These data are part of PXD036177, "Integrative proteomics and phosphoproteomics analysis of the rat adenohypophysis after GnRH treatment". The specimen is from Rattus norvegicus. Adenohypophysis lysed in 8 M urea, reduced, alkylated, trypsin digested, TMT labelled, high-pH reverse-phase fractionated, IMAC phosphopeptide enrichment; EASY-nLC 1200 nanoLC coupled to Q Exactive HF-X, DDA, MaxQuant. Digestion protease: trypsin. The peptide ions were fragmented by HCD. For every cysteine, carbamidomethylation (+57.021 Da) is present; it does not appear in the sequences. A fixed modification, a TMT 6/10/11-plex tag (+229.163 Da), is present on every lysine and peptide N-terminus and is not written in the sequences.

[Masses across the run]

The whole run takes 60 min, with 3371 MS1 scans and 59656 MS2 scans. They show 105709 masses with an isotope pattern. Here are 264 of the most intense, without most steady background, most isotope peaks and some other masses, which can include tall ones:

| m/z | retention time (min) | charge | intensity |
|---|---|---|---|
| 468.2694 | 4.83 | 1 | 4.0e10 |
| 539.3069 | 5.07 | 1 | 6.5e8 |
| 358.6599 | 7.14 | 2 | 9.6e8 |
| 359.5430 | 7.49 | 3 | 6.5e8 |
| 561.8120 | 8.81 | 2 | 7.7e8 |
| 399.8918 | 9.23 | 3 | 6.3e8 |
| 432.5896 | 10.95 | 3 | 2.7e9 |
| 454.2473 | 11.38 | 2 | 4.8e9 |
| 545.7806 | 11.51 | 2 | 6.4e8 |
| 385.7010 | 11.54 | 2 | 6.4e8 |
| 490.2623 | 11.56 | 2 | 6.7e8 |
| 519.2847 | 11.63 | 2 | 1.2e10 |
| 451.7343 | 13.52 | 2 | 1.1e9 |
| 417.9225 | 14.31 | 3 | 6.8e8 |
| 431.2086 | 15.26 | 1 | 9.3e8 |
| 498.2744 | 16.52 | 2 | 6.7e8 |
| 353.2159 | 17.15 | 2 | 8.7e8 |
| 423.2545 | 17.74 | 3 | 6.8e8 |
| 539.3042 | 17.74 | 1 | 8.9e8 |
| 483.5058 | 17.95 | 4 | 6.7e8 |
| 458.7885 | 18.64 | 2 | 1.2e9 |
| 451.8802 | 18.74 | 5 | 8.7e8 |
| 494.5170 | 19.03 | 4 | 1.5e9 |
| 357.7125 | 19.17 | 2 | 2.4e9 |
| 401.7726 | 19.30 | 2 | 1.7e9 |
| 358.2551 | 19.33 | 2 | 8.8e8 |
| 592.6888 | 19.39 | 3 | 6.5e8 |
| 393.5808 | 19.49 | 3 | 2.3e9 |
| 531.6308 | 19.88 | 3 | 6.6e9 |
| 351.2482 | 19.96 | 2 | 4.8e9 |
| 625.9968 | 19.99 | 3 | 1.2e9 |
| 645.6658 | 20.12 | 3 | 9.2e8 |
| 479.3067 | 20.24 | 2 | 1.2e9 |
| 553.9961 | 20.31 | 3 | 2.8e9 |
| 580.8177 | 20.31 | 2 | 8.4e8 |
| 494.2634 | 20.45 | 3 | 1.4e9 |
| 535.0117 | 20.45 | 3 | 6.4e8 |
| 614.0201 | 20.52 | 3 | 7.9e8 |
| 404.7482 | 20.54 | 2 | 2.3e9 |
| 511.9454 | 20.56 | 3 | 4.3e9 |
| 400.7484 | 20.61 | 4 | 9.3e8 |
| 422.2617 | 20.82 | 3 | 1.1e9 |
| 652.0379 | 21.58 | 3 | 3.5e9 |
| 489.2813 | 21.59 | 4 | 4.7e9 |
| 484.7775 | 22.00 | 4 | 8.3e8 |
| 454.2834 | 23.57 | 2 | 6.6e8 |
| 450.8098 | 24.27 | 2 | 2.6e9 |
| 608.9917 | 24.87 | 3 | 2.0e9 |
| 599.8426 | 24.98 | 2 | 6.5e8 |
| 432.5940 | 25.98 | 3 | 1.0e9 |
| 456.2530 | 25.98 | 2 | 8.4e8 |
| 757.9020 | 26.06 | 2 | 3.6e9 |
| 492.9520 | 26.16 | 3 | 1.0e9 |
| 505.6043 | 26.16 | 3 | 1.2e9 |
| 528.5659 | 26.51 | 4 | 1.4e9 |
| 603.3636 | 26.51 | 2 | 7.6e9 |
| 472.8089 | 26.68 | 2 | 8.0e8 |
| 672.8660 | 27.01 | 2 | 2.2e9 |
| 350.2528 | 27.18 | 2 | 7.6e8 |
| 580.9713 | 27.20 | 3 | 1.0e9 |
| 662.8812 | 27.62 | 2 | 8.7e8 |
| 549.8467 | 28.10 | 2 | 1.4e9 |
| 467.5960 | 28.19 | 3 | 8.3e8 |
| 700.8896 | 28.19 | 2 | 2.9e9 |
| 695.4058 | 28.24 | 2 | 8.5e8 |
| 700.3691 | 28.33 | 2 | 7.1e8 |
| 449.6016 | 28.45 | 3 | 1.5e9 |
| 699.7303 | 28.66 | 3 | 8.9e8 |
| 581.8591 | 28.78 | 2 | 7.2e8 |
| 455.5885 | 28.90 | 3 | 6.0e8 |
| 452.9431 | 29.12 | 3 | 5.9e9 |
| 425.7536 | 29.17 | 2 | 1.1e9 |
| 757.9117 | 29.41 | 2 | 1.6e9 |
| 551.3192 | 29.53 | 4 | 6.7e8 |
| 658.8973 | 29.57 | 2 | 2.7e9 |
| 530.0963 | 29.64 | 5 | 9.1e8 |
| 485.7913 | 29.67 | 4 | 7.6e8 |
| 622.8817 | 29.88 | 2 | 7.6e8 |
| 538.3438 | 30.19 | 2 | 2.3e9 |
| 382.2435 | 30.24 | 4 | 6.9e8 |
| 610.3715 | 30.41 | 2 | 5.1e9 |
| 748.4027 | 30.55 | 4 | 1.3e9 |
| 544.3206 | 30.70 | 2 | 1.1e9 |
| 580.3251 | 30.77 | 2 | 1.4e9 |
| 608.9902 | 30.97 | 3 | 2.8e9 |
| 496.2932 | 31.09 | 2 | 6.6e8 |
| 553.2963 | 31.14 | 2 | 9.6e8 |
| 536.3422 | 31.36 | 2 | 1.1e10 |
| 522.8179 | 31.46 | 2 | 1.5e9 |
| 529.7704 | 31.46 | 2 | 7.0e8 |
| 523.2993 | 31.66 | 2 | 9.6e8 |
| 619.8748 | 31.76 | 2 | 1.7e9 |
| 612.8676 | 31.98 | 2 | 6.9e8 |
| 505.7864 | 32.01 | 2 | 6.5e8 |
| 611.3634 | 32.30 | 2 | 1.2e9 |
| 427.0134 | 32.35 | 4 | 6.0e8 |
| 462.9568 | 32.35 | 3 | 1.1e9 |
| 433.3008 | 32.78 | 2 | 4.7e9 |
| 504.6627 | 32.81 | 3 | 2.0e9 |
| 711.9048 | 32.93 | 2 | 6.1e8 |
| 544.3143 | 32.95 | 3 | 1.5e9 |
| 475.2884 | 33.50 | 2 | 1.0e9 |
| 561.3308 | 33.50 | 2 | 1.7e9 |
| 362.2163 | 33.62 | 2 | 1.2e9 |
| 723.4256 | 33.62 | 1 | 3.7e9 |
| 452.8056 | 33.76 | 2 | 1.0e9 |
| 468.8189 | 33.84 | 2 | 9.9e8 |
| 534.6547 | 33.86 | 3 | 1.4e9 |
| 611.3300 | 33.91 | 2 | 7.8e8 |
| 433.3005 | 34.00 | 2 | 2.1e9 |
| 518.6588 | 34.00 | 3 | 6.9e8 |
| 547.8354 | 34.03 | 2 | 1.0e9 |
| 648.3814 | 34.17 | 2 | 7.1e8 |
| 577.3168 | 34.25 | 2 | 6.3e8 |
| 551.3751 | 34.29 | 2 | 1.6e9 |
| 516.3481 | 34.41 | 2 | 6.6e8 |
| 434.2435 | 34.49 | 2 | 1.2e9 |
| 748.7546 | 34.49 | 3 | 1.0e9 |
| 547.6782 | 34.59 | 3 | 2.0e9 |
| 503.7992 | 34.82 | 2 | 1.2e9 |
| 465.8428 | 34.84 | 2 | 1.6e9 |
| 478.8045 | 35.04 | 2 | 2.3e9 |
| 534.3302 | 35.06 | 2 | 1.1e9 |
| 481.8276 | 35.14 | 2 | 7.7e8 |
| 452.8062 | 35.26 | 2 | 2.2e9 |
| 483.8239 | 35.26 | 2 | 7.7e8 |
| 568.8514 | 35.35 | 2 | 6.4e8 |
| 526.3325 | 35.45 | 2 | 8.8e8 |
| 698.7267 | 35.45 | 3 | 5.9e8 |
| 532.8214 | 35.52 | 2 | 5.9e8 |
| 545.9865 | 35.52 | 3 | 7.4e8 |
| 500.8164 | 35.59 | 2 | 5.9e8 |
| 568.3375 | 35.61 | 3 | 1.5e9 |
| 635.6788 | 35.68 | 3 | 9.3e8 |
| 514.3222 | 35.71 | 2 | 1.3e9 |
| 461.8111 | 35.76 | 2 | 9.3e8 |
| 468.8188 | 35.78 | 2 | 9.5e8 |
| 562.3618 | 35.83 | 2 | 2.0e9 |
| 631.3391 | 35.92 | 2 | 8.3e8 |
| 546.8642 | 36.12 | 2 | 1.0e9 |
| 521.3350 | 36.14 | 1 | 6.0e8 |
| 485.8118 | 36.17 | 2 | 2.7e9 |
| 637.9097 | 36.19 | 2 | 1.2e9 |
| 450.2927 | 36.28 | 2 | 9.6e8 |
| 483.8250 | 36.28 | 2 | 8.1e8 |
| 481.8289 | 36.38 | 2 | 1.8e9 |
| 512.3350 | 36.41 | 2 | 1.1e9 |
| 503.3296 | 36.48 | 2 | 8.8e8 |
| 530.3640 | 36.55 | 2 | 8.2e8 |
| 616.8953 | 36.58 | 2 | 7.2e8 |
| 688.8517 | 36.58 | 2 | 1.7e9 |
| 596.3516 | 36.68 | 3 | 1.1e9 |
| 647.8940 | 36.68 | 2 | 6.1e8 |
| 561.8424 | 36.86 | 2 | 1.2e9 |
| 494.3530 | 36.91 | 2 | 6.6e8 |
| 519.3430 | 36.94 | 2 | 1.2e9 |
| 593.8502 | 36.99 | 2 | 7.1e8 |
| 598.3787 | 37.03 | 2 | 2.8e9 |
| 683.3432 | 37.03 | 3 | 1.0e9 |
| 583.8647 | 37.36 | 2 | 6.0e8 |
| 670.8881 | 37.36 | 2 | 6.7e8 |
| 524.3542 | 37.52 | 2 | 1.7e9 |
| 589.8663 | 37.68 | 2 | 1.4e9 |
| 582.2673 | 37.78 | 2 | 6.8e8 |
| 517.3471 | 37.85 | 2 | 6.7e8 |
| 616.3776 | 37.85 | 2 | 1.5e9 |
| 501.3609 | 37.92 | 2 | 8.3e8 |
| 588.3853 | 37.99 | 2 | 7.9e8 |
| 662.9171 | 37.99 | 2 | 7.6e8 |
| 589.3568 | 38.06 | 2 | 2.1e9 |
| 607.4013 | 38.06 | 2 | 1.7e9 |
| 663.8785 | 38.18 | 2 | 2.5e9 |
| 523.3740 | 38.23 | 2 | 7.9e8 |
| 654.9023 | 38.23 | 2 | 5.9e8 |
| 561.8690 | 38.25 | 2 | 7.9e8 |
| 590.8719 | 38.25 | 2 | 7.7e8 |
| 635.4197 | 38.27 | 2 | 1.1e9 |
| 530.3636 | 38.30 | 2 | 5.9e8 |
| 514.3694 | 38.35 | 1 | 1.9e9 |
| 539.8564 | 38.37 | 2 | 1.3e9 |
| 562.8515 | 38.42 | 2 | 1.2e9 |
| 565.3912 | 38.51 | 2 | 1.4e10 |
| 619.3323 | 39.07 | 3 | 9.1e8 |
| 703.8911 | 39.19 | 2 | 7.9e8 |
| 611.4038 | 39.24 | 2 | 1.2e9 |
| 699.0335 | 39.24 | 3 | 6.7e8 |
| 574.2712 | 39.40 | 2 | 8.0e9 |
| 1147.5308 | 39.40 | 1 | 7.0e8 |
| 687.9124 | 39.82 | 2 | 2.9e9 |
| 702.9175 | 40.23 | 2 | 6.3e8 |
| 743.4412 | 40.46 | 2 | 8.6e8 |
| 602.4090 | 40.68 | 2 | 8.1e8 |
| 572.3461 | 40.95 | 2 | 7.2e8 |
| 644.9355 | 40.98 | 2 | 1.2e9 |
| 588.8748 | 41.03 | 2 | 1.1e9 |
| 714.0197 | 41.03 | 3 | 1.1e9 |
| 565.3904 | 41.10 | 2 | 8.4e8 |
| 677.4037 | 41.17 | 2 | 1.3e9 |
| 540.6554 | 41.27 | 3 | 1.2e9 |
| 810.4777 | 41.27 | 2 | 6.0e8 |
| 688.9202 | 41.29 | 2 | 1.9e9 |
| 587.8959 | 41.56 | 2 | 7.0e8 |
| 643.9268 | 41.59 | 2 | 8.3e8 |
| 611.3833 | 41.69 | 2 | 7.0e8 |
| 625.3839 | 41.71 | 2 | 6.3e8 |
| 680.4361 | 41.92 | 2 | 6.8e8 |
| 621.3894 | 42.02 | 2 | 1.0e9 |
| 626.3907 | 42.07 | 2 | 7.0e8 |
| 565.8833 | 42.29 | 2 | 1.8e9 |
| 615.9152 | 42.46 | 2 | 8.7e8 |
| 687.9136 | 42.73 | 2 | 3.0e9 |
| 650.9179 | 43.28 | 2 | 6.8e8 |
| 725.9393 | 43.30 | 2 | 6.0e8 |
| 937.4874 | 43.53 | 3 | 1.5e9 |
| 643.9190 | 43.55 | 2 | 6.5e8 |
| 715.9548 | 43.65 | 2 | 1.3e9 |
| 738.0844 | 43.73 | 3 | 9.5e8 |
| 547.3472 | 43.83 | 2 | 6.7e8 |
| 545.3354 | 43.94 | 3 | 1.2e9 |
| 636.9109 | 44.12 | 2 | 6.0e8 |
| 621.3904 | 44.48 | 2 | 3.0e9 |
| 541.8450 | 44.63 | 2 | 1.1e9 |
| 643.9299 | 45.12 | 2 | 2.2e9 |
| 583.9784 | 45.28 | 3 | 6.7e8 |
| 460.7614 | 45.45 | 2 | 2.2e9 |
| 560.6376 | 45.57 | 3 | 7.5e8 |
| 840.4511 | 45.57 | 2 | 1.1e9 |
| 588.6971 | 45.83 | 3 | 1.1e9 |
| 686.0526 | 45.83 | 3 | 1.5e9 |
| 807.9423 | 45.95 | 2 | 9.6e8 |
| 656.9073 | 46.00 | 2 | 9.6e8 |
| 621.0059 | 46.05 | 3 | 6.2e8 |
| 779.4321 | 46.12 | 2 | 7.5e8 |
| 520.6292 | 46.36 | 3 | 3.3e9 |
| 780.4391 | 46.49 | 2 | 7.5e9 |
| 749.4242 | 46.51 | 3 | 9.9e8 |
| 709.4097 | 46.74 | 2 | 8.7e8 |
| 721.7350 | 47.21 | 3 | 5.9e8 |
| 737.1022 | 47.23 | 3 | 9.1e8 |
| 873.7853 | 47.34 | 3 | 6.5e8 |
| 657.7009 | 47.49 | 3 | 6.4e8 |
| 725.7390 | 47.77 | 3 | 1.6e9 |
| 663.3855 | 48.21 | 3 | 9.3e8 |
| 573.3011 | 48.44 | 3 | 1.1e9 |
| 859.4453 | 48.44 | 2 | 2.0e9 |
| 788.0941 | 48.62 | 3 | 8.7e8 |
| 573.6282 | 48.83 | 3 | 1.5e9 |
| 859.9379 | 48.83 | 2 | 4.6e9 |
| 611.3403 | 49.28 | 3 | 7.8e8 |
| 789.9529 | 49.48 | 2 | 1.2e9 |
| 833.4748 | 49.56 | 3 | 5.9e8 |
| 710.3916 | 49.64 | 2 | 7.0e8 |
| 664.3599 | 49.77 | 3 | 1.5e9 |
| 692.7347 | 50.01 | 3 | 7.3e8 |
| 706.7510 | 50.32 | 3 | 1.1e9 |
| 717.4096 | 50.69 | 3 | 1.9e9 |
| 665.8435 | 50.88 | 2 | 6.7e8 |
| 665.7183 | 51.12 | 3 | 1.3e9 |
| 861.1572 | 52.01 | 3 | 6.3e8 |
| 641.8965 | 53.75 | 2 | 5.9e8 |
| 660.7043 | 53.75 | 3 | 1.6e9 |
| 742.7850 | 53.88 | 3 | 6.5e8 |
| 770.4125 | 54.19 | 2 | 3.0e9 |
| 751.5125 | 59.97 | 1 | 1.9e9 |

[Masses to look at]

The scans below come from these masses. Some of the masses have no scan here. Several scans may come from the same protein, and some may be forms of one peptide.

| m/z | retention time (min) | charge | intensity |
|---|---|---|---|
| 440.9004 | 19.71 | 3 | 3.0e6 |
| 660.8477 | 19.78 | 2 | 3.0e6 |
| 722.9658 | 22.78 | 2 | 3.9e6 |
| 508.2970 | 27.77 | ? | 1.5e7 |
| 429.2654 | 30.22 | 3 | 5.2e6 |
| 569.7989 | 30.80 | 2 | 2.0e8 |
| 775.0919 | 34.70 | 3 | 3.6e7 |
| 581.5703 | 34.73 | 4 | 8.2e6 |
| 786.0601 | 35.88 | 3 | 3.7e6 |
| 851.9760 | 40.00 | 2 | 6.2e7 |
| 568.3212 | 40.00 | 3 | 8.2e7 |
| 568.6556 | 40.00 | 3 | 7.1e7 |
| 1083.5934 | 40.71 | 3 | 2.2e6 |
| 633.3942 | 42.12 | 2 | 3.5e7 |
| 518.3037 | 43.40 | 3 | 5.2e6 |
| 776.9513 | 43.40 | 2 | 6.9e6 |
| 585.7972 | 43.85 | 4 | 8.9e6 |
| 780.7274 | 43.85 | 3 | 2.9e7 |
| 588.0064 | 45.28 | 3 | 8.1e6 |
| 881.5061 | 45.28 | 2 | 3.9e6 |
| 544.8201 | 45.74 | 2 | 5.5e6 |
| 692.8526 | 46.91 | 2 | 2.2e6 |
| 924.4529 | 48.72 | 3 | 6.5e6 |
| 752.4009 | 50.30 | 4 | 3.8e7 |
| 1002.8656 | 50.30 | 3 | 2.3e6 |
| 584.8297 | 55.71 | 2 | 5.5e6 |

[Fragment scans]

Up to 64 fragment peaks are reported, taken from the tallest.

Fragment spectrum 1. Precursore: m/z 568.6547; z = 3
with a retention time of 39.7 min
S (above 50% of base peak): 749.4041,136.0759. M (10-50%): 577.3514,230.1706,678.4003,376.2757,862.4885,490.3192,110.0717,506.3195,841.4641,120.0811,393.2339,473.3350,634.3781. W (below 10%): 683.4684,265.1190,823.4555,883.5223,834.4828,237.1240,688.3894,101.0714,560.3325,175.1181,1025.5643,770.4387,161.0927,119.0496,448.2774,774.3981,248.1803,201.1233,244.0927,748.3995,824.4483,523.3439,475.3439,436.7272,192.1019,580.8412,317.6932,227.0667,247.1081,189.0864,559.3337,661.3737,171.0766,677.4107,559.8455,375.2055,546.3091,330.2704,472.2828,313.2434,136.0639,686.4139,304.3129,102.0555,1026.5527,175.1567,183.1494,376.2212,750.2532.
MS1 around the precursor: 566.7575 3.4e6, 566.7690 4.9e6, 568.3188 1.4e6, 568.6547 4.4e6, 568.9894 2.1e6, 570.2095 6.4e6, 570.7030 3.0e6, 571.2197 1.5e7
Best candidate: YLQDIYTSNK selected as M+1
Reliability: 0.99
Other contenders: -
Protein: Fibrinogen gamma chain (Fgg, P02680)
Fragment matches:
101.0714	imm(Q)
136.0759	imm(Y)
161.0927	int(TS-CO)
171.0766	int(TS-H2O)
189.0864	int(TS)
230.1706	tag ion
237.1240	int(YT-CO)
244.0927	int(QD)
247.1081	int(YT-H2O)
265.1190	int(YT)
376.2757	y1
393.2339	b1
490.3192	y2
506.3195	b2
577.3514	y3
634.3781	b3
661.3737	y4-NH3
678.4003	y4
749.4041	b4
823.4555	y5-H2O
841.4641	y5
862.4885	b5

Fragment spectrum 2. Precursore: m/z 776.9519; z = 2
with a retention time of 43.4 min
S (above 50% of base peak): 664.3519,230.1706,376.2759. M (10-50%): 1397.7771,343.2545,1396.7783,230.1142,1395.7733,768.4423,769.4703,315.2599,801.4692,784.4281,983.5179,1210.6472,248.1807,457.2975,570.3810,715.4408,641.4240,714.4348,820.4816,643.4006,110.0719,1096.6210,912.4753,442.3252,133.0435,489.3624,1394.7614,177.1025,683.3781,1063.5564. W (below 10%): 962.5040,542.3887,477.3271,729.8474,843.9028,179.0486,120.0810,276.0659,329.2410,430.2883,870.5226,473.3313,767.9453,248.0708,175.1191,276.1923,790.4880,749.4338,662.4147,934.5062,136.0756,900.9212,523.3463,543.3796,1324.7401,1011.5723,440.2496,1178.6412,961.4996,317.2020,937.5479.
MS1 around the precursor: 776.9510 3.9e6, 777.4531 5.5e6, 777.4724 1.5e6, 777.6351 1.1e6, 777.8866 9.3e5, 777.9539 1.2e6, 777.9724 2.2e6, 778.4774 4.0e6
Best candidate: LNLAQTCFK
Reliability: 0.99
Other contenders: -
Protein: a variant or close relative of Negative regulator of ubiquitin-like proteins 1 (Nub1, A0ABK0LZ87)
Fragment matches:
120.0810	imm(F)
133.0435	imm(C(cam))
230.1706	tag ion
315.2599	a1
343.2545	b1
376.2759	y1
457.2975	b2
523.3463	y2
542.3887	a3
570.3810	b3
641.4240	b4
683.3781	y3
767.9453	precursor-H2O(2+)
768.4423	precursor-NH3(2+)
769.4703	b5
784.4281	y4
870.5226	b6
912.4753	y5
983.5179	y6
1096.6210	y7
1210.6472	y8

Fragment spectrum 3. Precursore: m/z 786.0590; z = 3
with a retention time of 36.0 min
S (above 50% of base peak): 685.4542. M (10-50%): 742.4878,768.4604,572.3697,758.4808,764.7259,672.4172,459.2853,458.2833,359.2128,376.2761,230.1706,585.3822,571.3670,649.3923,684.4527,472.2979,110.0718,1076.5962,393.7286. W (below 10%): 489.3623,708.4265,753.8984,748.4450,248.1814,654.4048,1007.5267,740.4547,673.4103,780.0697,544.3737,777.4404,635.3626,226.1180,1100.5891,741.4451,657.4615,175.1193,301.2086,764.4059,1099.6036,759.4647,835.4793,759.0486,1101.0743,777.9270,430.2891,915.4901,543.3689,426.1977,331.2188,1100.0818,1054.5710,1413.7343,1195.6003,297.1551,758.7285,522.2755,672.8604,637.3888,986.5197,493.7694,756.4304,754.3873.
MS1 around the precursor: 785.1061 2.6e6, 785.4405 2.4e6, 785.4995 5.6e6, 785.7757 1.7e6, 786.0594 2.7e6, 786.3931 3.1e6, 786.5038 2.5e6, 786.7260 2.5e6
Best candidate: EYLLSGDM[Oxidation]SEAEHCLK
Reliability: 0.99
Other contenders: -
Protein: Programmed cell death protein 4 (Pdcd4, Q9JID1)
Fragment matches:
110.0718	imm(H)
230.1706	tag ion
331.2188	a1
359.2128	b1
376.2761	y1
393.7286	y4(2+)
489.3623	y2
493.7694	y6(2+)
522.2755	b2
635.3626	b3
649.3923	y3
748.4450	b4
764.7259	precursor-CH4SO(3+)
835.4793	b5
915.4901	y5
986.5197	y6
1007.5267	b7

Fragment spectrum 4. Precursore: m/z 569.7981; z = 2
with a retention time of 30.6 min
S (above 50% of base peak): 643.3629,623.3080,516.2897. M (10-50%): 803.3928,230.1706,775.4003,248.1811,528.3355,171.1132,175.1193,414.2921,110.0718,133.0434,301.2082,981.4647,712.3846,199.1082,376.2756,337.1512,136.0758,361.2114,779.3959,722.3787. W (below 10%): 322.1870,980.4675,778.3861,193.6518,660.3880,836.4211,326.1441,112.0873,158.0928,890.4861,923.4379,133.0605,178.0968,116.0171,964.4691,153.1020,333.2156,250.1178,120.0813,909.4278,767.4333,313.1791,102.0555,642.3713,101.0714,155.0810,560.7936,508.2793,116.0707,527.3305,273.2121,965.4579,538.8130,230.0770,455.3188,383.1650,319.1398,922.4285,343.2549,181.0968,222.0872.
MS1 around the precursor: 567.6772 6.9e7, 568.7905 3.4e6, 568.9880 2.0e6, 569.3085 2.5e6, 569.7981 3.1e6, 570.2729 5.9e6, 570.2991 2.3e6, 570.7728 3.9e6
Best candidate: MFDVGGQR
Reliability: 0.99
Other contenders: -
Protein: Guanine nucleotide-binding protein G(s) subunit alpha isoforms XLas (Gnas, Q63803) (or a close relative)
Fragment matches:
101.0714	imm(Q)
112.0873	imm(R-NH3)
120.0813	imm(F)
158.0928	y1-NH3
175.1193	y1
230.1706	tag ion
333.2156	a1
361.2114	b1
508.2793	b2
516.2897	y5
560.7936	precursor-H2O(2+)
623.3080	b3
722.3787	b4
778.3861	y7
779.3959	b5
836.4211	b6
964.4691	b7

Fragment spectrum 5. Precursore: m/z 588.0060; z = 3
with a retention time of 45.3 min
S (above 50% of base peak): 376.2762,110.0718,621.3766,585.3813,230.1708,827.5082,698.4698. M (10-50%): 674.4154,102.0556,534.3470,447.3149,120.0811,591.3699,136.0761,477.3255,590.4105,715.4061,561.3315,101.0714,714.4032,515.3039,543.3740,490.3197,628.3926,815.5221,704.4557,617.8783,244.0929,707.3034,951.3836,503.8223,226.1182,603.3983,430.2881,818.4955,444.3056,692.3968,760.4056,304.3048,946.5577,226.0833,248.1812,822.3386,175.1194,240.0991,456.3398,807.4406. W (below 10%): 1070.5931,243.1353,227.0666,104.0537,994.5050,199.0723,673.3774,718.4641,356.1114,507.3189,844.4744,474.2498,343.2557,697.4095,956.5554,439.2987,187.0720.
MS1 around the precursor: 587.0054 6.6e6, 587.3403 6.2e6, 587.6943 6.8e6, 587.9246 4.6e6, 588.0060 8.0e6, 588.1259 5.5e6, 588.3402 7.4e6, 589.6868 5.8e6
Best candidate: LLELEQDASSAK
Reliability: 0.99
Other contenders: -
Protein: Wings apart-like protein homolog (Wapl, D4ADT3)
Fragment matches:
101.0714	imm(Q)
102.0556	imm(E)
230.1708	tag ion
343.2557	b1
376.2762	y1
430.2881	y2-NH3
447.3149	y2
456.3398	b2
534.3470	y3
585.3813	b3
621.3766	y4
698.4698	b4
807.4406	y6
827.5082	b5
1070.5931	b7
Probably mixed in: TIFINQPQLTK, charge 3, m/z 587.70; its peaks: b2 444.3056, y2 477.3255, y3 590.4105, b3 591.3699, b4 704.4557, y4 718.4641, y5 815.5221, b5 818.4955, b6 946.5577

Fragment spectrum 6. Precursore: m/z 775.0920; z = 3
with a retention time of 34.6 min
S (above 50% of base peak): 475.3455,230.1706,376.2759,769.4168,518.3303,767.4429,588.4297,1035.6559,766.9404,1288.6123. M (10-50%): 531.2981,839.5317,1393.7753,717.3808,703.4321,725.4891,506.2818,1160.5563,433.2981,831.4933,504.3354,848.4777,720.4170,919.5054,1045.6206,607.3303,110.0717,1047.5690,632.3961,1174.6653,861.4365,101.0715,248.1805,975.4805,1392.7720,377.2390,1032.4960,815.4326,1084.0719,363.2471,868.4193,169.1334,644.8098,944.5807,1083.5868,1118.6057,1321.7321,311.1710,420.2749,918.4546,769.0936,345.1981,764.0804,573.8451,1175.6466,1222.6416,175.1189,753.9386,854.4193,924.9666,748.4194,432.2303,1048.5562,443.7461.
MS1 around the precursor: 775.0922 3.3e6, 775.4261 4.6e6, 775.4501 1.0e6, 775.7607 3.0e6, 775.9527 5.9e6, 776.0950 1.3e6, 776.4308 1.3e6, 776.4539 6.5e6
Best candidate: DSVWGSGGGQQPVNHLVK
Reliability: 0.99
Other contenders: -
Protein: Programmed cell death protein 4 (Pdcd4, Q9JID1)
Fragment matches:
101.0715	imm(Q)
110.0717	imm(H)
230.1706	tag ion
311.1710	int(PVN)
345.1981	b1
363.2471	y4(2+)
376.2759	y1
432.2303	b2
475.3455	y2
518.3303	y7(2+)
531.2981	b3
573.8451	y8-NH3(2+)
588.4297	y3
717.3808	b4
725.4891	y4
769.0936	precursor-H2O(3+)
769.4168	precursor-NH3(3+)
839.5317	y5
861.4365	b6
868.4193	b15(2+)
918.4546	b7
924.9666	b16(2+)
975.4805	b8
1032.4960	b9
1035.6559	y7
1160.5563	b10
1288.6123	b11

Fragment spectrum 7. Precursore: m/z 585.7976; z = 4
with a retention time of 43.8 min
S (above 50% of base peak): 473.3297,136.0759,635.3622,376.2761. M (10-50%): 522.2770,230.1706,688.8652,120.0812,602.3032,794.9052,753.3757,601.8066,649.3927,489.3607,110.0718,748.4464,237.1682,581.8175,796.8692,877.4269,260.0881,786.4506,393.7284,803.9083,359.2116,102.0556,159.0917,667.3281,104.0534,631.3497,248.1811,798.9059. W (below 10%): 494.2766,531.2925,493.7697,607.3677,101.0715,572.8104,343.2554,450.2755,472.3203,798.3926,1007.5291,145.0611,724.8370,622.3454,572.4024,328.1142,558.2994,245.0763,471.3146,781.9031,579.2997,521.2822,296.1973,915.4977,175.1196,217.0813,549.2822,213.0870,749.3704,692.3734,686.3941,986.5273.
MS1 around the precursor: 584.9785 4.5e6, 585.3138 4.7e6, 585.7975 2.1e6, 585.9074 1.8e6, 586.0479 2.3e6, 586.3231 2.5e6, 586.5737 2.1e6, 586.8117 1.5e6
Against scan 3, this peptide measures about 15.99 Da lighter. The peaks in common include scan 3's b7, y1, y2, y3, y4(2+), y5, y6 and y6(2+).
Best candidate: EYLLSGDMSEAEHCLK
Reliability: 0.99
Other contenders: -
Protein: Programmed cell death protein 4 (Pdcd4, Q9JID1)
Fragment matches:
102.0556	imm(E)
104.0534	imm(M)
110.0718	imm(H)
136.0759	imm(Y)
145.0611	int(SG)
217.0813	int(SE)
230.1706	tag ion
260.0881	int(SGD)
359.2116	b1
376.2761	y1
393.7284	y4(2+)
489.3607	y2
493.7697	y6(2+)
522.2770	b2
549.2822	y7-H2O(2+)
601.8066	y8(2+)
602.3032	y8(2+) isotope
607.3677	a3
635.3622	b3
649.3927	y3
667.3281	y9(2+)
724.8370	y10(2+)
748.4464	b4
786.4506	y4
796.8692	y12(2+)
915.4977	y5
986.5273	y6
1007.5291	b7

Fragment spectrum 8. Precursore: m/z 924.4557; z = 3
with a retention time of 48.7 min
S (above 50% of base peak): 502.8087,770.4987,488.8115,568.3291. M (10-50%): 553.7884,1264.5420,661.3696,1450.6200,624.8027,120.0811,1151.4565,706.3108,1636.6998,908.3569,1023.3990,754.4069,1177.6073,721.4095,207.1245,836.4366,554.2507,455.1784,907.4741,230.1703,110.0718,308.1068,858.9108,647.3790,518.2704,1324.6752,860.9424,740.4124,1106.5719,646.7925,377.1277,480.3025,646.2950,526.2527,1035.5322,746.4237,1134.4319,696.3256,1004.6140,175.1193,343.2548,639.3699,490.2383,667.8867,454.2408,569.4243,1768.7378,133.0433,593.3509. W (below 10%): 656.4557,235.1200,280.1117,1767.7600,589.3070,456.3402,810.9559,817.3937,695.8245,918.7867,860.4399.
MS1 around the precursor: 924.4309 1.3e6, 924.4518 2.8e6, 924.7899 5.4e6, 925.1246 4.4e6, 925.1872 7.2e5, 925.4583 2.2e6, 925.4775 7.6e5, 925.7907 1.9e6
Best candidate: ILLSNPHMWWLQDSDSENNSR
Reliability: 0.99
Other contenders: -
Protein: Negative regulator of ubiquitin-like proteins 1 (Nub1, A0ABK0LZ87)
Fragment matches:
110.0718	imm(H)
175.1193	y1
207.1245	int(PH-CO)
230.1703	tag ion
235.1200	int(PH)
343.2548	b1
456.3402	b2
490.2383	y4
502.8087	b7(2+)
568.3291	b8(2+)
569.4243	b3
656.4557	b4
661.3696	b9(2+)
706.3108	y6
754.4069	b10(2+)
770.4987	b5
810.9559	b11(2+)
1004.6140	b7
1023.3990	y9
1134.4319	y10-NH3
1151.4565	y10
1264.5420	y11
1450.6200	y12
1636.6998	y13

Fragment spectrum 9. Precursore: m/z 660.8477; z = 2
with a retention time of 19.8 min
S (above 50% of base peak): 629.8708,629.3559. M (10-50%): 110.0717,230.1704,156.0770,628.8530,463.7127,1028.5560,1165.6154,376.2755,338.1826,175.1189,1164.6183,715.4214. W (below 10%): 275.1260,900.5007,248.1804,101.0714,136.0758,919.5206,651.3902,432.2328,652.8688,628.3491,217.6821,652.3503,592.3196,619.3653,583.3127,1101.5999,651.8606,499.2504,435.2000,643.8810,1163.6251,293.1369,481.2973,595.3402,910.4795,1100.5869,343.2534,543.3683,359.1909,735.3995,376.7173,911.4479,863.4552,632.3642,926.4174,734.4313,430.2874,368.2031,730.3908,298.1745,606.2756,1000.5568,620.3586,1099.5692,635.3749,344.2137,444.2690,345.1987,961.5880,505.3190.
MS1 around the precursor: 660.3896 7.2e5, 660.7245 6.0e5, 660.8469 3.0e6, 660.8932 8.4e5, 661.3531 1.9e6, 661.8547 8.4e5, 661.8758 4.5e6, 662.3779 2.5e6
Best candidate: LSIGDGQQHH
Reliability: 0.99
Other contenders: -
Protein: Fibrinogen gamma chain (Fgg, P02680)
Fragment matches:
101.0714	imm(Q)
110.0717	imm(H)
156.0770	y1
230.1704	tag ion
275.1260	y2-H2O
293.1369	y2
343.2534	b1
430.2874	b2
543.3683	b3
583.3127	b9(2+)
606.2756	y5
715.4214	b5
900.5007	b7
1028.5560	b8
1165.6154	b9

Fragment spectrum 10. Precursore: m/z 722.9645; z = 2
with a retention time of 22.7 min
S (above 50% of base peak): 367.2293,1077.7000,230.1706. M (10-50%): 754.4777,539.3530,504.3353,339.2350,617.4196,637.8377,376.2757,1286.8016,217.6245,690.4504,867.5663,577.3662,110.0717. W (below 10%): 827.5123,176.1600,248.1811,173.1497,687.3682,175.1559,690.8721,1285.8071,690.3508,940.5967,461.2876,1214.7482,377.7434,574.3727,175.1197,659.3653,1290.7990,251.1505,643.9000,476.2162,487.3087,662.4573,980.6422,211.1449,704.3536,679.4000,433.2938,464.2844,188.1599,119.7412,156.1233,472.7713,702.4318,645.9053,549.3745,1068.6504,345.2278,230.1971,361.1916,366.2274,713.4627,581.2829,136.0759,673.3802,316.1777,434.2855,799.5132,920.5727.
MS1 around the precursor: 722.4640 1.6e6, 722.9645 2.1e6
Best candidate: HPLLHIQK selected as M+1
Reliability: 0.99
Other contenders: -
Protein: Endoplasmic reticulum resident protein 44 (Erp44, A6KJF6)
Fragment matches:
110.0717	imm(H)
211.1449	int(PL)
230.1706	tag ion
251.1505	int(LH)
339.2350	a1
367.2293	b1
376.2757	y1
377.7434	y4(2+)
434.2855	y5(2+)
461.2876	int(PLLH)
464.2844	b2
487.3087	y2-NH3
504.3353	y2
539.3530	y7(2+)
549.3745	a3
574.3727	int(PLLHI)
577.3662	b3
617.4196	y3
662.4573	a4
690.4504	b4
702.4318	int(PLLHIQ)
713.4627	precursor-H2O(2+)
754.4777	y4
799.5132	a5
827.5123	b5
867.5663	y5
940.5967	b6
980.6422	y6
1068.6504	b7
1077.7000	y7

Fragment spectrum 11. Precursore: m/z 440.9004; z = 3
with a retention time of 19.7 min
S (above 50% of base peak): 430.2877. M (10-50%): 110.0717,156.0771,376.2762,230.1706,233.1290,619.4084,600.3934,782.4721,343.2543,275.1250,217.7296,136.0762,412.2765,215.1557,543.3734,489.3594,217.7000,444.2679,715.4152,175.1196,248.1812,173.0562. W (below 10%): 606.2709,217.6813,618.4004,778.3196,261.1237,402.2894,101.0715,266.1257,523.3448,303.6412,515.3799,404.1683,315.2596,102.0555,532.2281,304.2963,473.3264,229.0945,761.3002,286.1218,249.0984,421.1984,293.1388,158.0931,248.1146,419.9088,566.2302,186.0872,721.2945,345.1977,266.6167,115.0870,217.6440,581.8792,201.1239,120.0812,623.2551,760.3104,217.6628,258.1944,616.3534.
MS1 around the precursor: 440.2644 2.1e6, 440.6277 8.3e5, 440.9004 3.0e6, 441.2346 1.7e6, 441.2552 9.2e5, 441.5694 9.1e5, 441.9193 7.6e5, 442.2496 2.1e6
The same neutral mass as scan 9, in a different charge state and at about the same time. The peaks in common include scan 9's b1, b2, b3, b5, y1, y2 and y5.
Best candidate: LSIGDGQQHH
Reliability: 0.99
Other contenders: -
Protein: Fibrinogen gamma chain (Fgg, P02680)
Fragment matches:
101.0715	imm(Q)
110.0717	imm(H)
156.0771	y1
158.0931	int(GQ-CO)
173.0562	int(GD)
186.0872	int(GQ)
201.1239	int(SI)
230.1706	tag ion
266.1257	int(QH)
266.6167	y4-NH3(2+)
275.1250	y4(2+)
293.1388	y2
303.6412	y5(2+)
315.2596	a1
343.2543	b1
402.2894	a2
404.1683	y3-NH3
412.2765	b2-H2O
421.1984	y3
430.2877	b2
515.3799	a3
532.2281	y4-NH3
543.3734	b3
600.3934	b4
606.2709	y5
715.4152	b5
721.2945	y6
760.3104	y7-H2O
761.3002	y7-NH3
778.3196	y7

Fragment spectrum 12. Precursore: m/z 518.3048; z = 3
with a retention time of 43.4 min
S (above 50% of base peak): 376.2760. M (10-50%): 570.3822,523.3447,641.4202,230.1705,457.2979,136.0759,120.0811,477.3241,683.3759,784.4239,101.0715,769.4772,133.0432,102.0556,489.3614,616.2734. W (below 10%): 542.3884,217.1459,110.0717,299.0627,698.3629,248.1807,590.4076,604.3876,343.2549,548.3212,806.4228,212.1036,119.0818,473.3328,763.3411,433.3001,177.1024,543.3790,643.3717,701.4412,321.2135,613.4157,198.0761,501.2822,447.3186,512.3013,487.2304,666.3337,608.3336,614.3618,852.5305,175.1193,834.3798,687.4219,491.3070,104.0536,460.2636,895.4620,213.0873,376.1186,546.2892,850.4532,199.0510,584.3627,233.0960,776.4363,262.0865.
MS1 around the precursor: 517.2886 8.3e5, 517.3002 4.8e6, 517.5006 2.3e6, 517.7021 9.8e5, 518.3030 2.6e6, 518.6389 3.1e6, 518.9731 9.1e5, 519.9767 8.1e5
The same neutral mass as scan 2, in a different charge state and at about the same time. Recurring here: that scan's b2, b3, b4, b5, y1, y2, y3 and y4.
Best candidate: LNLAQTCFK
Reliability: 0.99
Other contenders: -
Protein: a variant or close relative of Negative regulator of ubiquitin-like proteins 1 (Nub1, A0ABK0LZ87)
Fragment matches:
101.0715	imm(Q)
120.0811	imm(F)
133.0432	imm(C(cam))
230.1705	tag ion
262.0865	int(TC)
343.2549	b1
376.2760	y1
457.2979	b2
512.3013	precursor-H2O(3+)
523.3447	y2
542.3884	a3
570.3822	b3
641.4202	b4
683.3759	y3
769.4772	b5
784.4239	y4
895.4620	y5-NH3

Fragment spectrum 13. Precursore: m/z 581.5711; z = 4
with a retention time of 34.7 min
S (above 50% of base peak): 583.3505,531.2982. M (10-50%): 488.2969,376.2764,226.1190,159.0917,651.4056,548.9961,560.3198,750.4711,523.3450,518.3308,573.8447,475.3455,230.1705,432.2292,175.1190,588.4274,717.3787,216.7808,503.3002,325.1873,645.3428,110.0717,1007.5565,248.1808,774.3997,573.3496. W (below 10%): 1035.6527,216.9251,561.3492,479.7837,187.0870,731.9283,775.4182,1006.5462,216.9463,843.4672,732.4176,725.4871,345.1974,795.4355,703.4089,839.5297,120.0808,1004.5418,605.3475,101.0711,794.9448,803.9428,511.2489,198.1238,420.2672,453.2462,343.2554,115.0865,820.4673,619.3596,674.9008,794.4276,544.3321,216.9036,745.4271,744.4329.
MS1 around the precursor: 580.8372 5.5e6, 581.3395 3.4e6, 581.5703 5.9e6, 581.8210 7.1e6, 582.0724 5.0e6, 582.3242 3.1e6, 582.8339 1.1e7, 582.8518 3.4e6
Same neutral mass as scan 6, at another charge and at about the same time. Shared peaks include that scan's b4, y1, y2, y3, y4, y5, y7 and y7(2+).
Best candidate: DSVWGSGGGQQPVNHLVK
Reliability: 0.99
Other contenders: -
Protein: Programmed cell death protein 4 (Pdcd4, Q9JID1)
Fragment matches:
101.0711	imm(Q)
110.0717	imm(H)
159.0917	imm(W)
230.1705	tag ion
325.1873	int(QPV)
345.1974	b1
376.2764	y1
420.2672	y5(2+)
432.2292	b2
453.2462	int(QQPV)
475.3455	y2
503.3002	a3
518.3308	y7(2+)
531.2982	b3
573.8447	y8-NH3(2+)
588.4274	y3
674.9008	y10(2+)
703.4089	y11(2+)
717.3787	b4
725.4871	y4
731.9283	y12(2+)
774.3997	b5
794.9448	y14-H2O(2+)
795.4355	y14-NH3(2+)
803.9428	y14(2+)
839.5297	y5
1035.6527	y7

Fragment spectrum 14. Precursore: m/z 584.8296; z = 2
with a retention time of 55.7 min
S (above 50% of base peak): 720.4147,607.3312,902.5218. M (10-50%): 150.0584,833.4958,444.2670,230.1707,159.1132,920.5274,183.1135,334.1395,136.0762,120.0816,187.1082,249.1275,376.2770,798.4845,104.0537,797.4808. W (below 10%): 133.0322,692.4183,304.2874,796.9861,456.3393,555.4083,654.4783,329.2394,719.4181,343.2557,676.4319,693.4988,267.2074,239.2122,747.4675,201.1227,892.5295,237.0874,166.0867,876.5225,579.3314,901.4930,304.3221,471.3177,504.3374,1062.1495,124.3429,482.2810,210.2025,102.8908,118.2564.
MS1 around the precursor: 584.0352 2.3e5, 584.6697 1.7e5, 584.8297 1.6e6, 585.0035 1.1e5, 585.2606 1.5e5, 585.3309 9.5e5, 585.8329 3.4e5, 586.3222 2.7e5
Best candidate: VDYILSVM
Reliability: 0.99
Other contenders: -
Protein: Guanine nucleotide-binding protein G(s) subunit alpha isoforms XLas (Gnas, Q63803)
Fragment matches:
104.0537	imm(M)
136.0762	imm(Y)
150.0584	y1
159.1132	int(SV-CO)
183.1135	int(LS-H2O)
187.1082	int(SV)
201.1227	int(LS)
230.1707	tag ion
249.1275	y2
329.2394	b1
444.2670	b2
579.3314	a3
607.3312	b3
692.4183	a4
720.4147	b4
833.4958	b5
902.5218	b6-H2O
920.5274	b6

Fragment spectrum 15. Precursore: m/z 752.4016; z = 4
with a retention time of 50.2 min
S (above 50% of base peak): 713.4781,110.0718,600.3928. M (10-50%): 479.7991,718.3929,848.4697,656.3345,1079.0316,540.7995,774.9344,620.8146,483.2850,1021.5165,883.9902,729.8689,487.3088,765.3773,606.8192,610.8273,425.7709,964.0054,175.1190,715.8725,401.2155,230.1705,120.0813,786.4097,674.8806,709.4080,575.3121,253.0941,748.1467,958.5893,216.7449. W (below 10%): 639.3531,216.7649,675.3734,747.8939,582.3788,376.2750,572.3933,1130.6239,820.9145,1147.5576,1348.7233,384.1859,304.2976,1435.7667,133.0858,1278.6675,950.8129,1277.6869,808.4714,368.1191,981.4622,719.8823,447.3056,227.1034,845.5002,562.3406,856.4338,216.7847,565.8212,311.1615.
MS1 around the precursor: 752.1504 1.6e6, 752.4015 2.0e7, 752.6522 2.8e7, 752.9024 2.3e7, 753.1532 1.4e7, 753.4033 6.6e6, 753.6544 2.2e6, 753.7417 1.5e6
Best candidate: VASILHDDCAFLSAFGDLSKPER
Reliability: 0.99
Other contenders: -
Protein: Endoplasmic reticulum resident protein 44 (Erp44, A6KJF6)
Fragment matches:
110.0718	imm(H)
120.0813	imm(F)
175.1190	y1
227.1034	int(PE)
230.1705	tag ion
253.0941	int(HD)
368.1191	int(HDD)
384.1859	y3-NH3
401.2155	y3
425.7709	b6(2+)
479.7991	y6(2+)
483.2850	b7(2+)
487.3088	b3
540.7995	b8(2+)
565.8212	y8(2+)
582.3788	b4-H2O
600.3928	b4
620.8146	b9(2+)
639.3531	y9(2+)
656.3345	b10(2+)
674.8806	y10(2+)
713.4781	b5
718.3929	y11(2+)
729.8689	b11(2+)
747.8939	precursor-H2O(4+)
748.1467	precursor-NH3(4+)
765.3773	y18(3+)
774.9344	y12(2+)
786.4097	b12(2+)
820.9145	b13-H2O(2+)
845.5002	y5
848.4697	y13(2+)
856.4338	b14-H2O(2+)
883.9902	y14(2+)
958.5893	y6
964.0054	y15(2+)
1021.5165	y16(2+)
1079.0316	y17(2+)
1147.5576	y18(2+)
1435.7667	y11

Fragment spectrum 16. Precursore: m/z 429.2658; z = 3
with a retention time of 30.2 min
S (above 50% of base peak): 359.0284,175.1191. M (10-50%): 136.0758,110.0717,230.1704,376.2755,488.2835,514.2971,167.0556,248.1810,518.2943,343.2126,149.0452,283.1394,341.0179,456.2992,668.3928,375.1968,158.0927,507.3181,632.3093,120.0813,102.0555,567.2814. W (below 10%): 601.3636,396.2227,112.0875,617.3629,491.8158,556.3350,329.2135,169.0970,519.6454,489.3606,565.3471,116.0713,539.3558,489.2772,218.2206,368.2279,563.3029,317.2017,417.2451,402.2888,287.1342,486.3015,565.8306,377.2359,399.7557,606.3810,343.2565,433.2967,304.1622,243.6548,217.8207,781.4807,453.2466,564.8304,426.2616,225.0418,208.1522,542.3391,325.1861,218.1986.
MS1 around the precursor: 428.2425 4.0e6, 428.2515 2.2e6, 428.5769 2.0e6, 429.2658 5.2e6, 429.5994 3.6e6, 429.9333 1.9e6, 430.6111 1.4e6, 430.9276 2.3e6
Best candidate: RGLEILAER
Reliability: 0.99
Other contenders: -
Protein: Negative regulator of ubiquitin-like proteins 1 (Nub1, A0ABK0LZ87)
Fragment matches:
102.0555	imm(E)
112.0875	imm(R-NH3)
158.0927	y1-NH3
175.1191	y1
230.1704	tag ion
287.1342	y2-NH3
304.1622	y2
343.2126	b4(2+)
375.1968	y3
399.7557	b5(2+)
426.2616	b2-NH3
456.2992	b6(2+)
488.2835	y4
491.8158	b7(2+)
539.3558	b3-NH3
556.3350	b8(2+)
601.3636	y5
668.3928	b4-NH3
781.4807	b5-NH3

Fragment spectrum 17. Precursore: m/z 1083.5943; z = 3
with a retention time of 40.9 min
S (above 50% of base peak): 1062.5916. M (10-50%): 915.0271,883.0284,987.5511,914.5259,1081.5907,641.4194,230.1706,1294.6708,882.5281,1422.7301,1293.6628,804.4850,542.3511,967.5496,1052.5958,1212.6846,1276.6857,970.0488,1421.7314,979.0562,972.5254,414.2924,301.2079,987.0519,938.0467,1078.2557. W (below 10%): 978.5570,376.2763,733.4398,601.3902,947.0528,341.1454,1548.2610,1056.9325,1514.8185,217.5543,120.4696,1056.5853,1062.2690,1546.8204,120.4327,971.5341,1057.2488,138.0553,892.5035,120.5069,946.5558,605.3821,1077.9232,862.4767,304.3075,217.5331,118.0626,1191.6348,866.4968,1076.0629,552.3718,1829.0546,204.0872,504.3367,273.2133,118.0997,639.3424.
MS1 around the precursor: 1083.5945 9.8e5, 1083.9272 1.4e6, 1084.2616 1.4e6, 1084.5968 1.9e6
Best candidate: AIQVYYNPDQPPKPGM[Oxidation]IEGATQK
Reliability: 0.99
Other contenders: -
Protein: Fibrinogen gamma chain (Fgg, P02680)
Fragment matches:
230.1706	tag ion
273.2133	a1
301.2079	b1
341.1454	int(PDQ)
376.2763	y1
414.2924	b2
504.3367	y2
542.3511	b3
552.3718	int(PPK)
605.3821	y3
641.4194	b4
733.4398	y5
804.4850	b5
862.4767	y6
882.5281	y13-CH4SO(2+)
883.0284	y13-CH4SO(2+) isotope
914.5259	y13(2+)
915.0271	y13(2+) isotope
946.5558	y14-CH4SO(2+)
947.0528	y14-CH4SO(2+) isotope
967.5496	b6
970.0488	y14-NH3(2+)
978.5570	y14(2+)
979.0562	y14(2+) isotope
987.0519	b13(2+)
1077.9232	precursor-NH3(3+)
1078.2557	precursor-NH3(3+) isotope
1081.5907	b7
1212.6846	y10-CH4SO
1276.6857	y10
1293.6628	b9
1294.6708	b9 isotope
1421.7314	b10
1422.7301	b10 isotope

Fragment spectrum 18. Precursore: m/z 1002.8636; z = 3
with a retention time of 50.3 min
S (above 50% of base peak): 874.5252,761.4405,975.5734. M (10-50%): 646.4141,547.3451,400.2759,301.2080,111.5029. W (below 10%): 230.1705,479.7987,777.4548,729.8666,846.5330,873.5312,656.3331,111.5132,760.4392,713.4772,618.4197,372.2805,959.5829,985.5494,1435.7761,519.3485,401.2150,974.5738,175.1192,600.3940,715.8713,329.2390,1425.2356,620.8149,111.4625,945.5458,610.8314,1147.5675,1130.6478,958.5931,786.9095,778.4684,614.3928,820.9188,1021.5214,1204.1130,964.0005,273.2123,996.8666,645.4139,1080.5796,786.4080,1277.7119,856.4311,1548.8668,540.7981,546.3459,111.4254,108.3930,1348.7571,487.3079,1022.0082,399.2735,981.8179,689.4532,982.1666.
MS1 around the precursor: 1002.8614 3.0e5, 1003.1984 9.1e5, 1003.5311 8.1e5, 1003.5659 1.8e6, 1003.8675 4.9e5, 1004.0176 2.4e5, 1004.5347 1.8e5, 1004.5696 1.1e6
Same neutral mass as scan 15, in a different charge state and at about the same time. Shared peaks include that scan's y1, y3, y6, y6(2+), y11, y15(2+), y16(2+) and y18(2+).
Best candidate: VASILHDDCAFLSAFGDLSKPER
Reliability: 0.99
Other contenders: -
Protein: Endoplasmic reticulum resident protein 44 (Erp44, A6KJF6)
Fragment matches:
175.1192	y1
230.1705	tag ion
329.2390	b1
372.2805	a2
400.2759	b2
401.2150	y3
479.7987	y6(2+)
487.3079	b3
540.7981	b8(2+)
600.3940	b4
620.8149	b9(2+)
656.3331	b10(2+)
713.4772	b5
729.8666	b11(2+)
786.4080	b12(2+)
786.9095	b12(2+) isotope
820.9188	b13-H2O(2+)
856.4311	b14-H2O(2+)
958.5931	y6
964.0005	y15(2+)
996.8666	precursor-H2O(3+)
1021.5214	y16(2+)
1080.5796	b8
1130.6478	y8
1147.5675	y18(2+)
1204.1130	y19(2+)
1277.7119	y9
1348.7571	y10
1435.7761	y11
1548.8668	y12

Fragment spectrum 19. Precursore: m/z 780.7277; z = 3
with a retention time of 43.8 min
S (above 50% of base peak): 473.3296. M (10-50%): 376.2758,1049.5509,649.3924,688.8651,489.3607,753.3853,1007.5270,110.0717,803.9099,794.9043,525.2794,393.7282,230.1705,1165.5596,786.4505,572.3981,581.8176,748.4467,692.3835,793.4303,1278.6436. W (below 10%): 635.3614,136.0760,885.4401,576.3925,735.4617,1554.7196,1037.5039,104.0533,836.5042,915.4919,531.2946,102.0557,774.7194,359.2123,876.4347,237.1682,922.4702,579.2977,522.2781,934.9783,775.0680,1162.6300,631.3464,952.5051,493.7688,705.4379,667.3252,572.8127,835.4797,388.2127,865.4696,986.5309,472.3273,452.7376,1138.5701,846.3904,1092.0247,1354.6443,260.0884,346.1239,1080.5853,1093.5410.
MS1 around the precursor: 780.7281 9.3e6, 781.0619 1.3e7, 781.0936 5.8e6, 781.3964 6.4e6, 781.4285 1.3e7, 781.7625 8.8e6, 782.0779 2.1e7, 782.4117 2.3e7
The same neutral mass as scan 7, in a different charge state and at about the same time. Recurring here: scan 7's y2, y3, y4, y4(2+), y5, y6, y6(2+) and y9(2+).
Best candidate: EYLLSGDMSEAEHCLK
Reliability: 0.99
Other contenders: -
Protein: Programmed cell death protein 4 (Pdcd4, Q9JID1)
Fragment matches:
102.0557	imm(E)
104.0533	imm(M)
110.0717	imm(H)
136.0760	imm(Y)
230.1705	tag ion
260.0884	int(SGD)
359.2123	b1
376.2758	y1
393.7282	y4(2+)
489.3607	y2
493.7688	y6(2+)
522.2781	b2
635.3614	b3
649.3924	y3
667.3252	y9(2+)
748.4467	b4
774.7194	precursor-H2O(3+)
786.4505	y4
835.4797	b5
846.3904	b13(2+)
915.4919	y5
986.5309	y6
1007.5270	b7
1138.5701	b8
1354.6443	b10
1554.7196	b12

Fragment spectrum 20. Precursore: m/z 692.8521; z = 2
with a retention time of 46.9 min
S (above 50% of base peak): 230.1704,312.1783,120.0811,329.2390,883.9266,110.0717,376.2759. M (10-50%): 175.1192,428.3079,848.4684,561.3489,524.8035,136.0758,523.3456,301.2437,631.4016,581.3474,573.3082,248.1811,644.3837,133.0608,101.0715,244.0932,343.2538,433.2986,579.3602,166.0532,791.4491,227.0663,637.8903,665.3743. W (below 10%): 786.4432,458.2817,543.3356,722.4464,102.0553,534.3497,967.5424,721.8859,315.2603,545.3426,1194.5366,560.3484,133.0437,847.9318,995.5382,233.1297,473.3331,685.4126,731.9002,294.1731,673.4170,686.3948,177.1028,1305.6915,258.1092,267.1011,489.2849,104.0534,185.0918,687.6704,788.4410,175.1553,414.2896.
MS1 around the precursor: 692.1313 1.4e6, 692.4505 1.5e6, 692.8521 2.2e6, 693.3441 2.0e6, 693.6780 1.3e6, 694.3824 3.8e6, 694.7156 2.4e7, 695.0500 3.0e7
Best candidate: IAETFGFQEN
Reliability: 0.90
Other contenders: -
Protein: Negative regulator of ubiquitin-like proteins 1 (Nub1, A0ABK0LZ87)
Fragment matches:
101.0715	imm(Q)
102.0553	imm(E)
120.0811	imm(F)
133.0608	y1
230.1704	tag ion
244.0932	y2-H2O
315.2603	a1
343.2538	b1
414.2896	b2
543.3356	b3
644.3837	b4
791.4491	b5
848.4684	b6
967.5424	a7
995.5382	b7

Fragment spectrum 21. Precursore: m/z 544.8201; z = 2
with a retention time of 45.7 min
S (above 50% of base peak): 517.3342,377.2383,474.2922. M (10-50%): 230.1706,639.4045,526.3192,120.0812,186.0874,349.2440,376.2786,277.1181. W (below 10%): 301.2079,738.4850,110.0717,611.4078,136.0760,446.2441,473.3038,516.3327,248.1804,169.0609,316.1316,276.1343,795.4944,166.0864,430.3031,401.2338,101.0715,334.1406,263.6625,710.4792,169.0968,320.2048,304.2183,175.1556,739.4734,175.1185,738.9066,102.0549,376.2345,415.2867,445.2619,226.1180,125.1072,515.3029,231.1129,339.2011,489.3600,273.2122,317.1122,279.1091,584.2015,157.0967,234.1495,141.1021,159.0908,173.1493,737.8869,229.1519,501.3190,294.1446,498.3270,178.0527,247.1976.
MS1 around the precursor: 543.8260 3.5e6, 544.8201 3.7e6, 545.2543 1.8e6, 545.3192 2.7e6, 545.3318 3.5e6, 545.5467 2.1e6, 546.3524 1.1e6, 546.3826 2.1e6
Best candidate: APQLVGQF
Reliability: 0.99
Other contenders: -
Protein: Programmed cell death protein 4 (Pdcd4, Q9JID1)
Fragment matches:
101.0715	imm(Q)
120.0812	imm(F)
166.0864	y1
230.1706	tag ion
273.2122	a1
276.1343	y2-H2O
277.1181	y2-NH3
294.1446	y2
301.2079	b1
334.1406	y3-NH3
339.2011	int(PQL)
498.3270	a3
526.3192	b3
611.4078	a4
639.4045	b4
795.4944	b6

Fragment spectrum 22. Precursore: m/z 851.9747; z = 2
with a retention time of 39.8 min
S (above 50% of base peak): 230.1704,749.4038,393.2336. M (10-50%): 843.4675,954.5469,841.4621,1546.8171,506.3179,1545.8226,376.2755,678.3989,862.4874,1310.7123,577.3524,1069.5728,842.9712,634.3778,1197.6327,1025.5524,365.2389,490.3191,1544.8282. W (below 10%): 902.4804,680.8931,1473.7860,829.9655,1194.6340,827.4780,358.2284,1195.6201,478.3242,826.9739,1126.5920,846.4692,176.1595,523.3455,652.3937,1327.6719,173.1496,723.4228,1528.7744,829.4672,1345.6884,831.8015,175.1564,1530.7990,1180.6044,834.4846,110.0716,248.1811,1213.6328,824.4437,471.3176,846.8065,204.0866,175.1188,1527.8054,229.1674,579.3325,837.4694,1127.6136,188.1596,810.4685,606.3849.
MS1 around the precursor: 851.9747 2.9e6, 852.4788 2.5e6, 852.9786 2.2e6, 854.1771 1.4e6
Best candidate: YLQDIYTSNK
Reliability: 0.99
Other contenders: -
Protein: Fibrinogen gamma chain (Fgg, P02680)
Fragment matches:
230.1704	tag ion
365.2389	a1
376.2755	y1
393.2336	b1
478.3242	a2
490.3191	y2
506.3179	b2
577.3524	y3
606.3849	a3
634.3778	b3
678.3989	y4
749.4038	b4
824.4437	y5-NH3
841.4621	y5
842.9712	precursor-H2O(2+)
843.4675	precursor-NH3(2+)
862.4874	b5
954.5469	y6
1025.5524	b6
1069.5728	y7
1126.5920	b7
1180.6044	y8-NH3
1195.6201	b8-H2O
1197.6327	y8
1213.6328	b8
1310.7123	y9
1327.6719	b9

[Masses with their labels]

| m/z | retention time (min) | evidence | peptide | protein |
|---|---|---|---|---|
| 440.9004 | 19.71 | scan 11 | LSIGDGQQHH | Fgg |
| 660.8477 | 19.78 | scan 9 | LSIGDGQQHH | Fgg |
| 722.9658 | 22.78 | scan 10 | HPLLHIQK selected as M+1 | Erp44 |
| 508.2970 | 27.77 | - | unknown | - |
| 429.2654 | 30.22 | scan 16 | RGLEILAER | Nub1 |
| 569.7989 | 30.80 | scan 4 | MFDVGGQR | Gnas (or a close relative) |
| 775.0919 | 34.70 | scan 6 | DSVWGSGGGQQPVNHLVK | Pdcd4 |
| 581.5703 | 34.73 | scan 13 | DSVWGSGGGQQPVNHLVK | Pdcd4 |
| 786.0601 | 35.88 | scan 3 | EYLLSGDM[Oxidation]SEAEHCLK | Pdcd4 |
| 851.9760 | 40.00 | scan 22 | YLQDIYTSNK | Fgg |
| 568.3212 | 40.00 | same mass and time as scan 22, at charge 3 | YLQDIYTSNK | Fgg |
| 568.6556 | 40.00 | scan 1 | YLQDIYTSNK selected as M+1 | Fgg |
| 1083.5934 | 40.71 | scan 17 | AIQVYYNPDQPPKPGM[Oxidation]IEGATQK | Fgg |
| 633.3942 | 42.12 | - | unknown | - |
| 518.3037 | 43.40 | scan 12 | LNLAQTCFK | a variant or close relative of Nub1 |
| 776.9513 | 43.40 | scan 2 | LNLAQTCFK | a variant or close relative of Nub1 |
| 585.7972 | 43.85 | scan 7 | EYLLSGDMSEAEHCLK | Pdcd4 |
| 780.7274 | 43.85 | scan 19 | EYLLSGDMSEAEHCLK | Pdcd4 |
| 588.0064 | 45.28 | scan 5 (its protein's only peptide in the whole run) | LLELEQDASSAK | Wapl (rests on one peptide) |
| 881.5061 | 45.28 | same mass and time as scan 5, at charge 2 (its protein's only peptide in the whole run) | LLELEQDASSAK | Wapl (rests on one peptide) |
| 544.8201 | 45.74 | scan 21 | APQLVGQF | Pdcd4 |
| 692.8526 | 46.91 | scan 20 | IAETFGFQEN | Nub1 |
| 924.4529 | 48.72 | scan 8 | ILLSNPHMWWLQDSDSENNSR | Nub1 |
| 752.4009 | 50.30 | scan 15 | VASILHDDCAFLSAFGDLSKPER | Erp44 |
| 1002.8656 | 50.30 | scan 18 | VASILHDDCAFLSAFGDLSKPER | Erp44 |
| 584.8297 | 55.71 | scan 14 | VDYILSVM | Gnas |

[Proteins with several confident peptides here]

- Scans 1, 9, 11, 17 and 22: 3 peptides of Fibrinogen gamma chain (Fgg, P02680). These scans cover residues 89-111, 135-144 and 418-427 of its 445 residues.
- Scans 2, 8, 12, 16 and 20: 4 peptides of Negative regulator of ubiquitin-like proteins 1 (Nub1, A0ABK0LZ87) or of its close relatives.
- Scans 3, 6, 7, 13, 19 and 21: 3 peptides of Programmed cell death protein 4 (Pdcd4, Q9JID1). These scans cover residues 257-264, 312-329 and 337-352 of its 469 residues.
- Scans 4 and 14: 2 peptides of Guanine nucleotide-binding protein G(s) subunit alpha isoforms XLas (Gnas, Q63803). These scans cover residues 878-885 and 971-978 of its 1144 residues. 1 of the peptides could also come from a close relative.
- Scans 10, 15 and 18: 2 peptides of Endoplasmic reticulum resident protein 44 (Erp44, A6KJF6). These scans cover residues 181-203 and 306-313 of its 406 residues.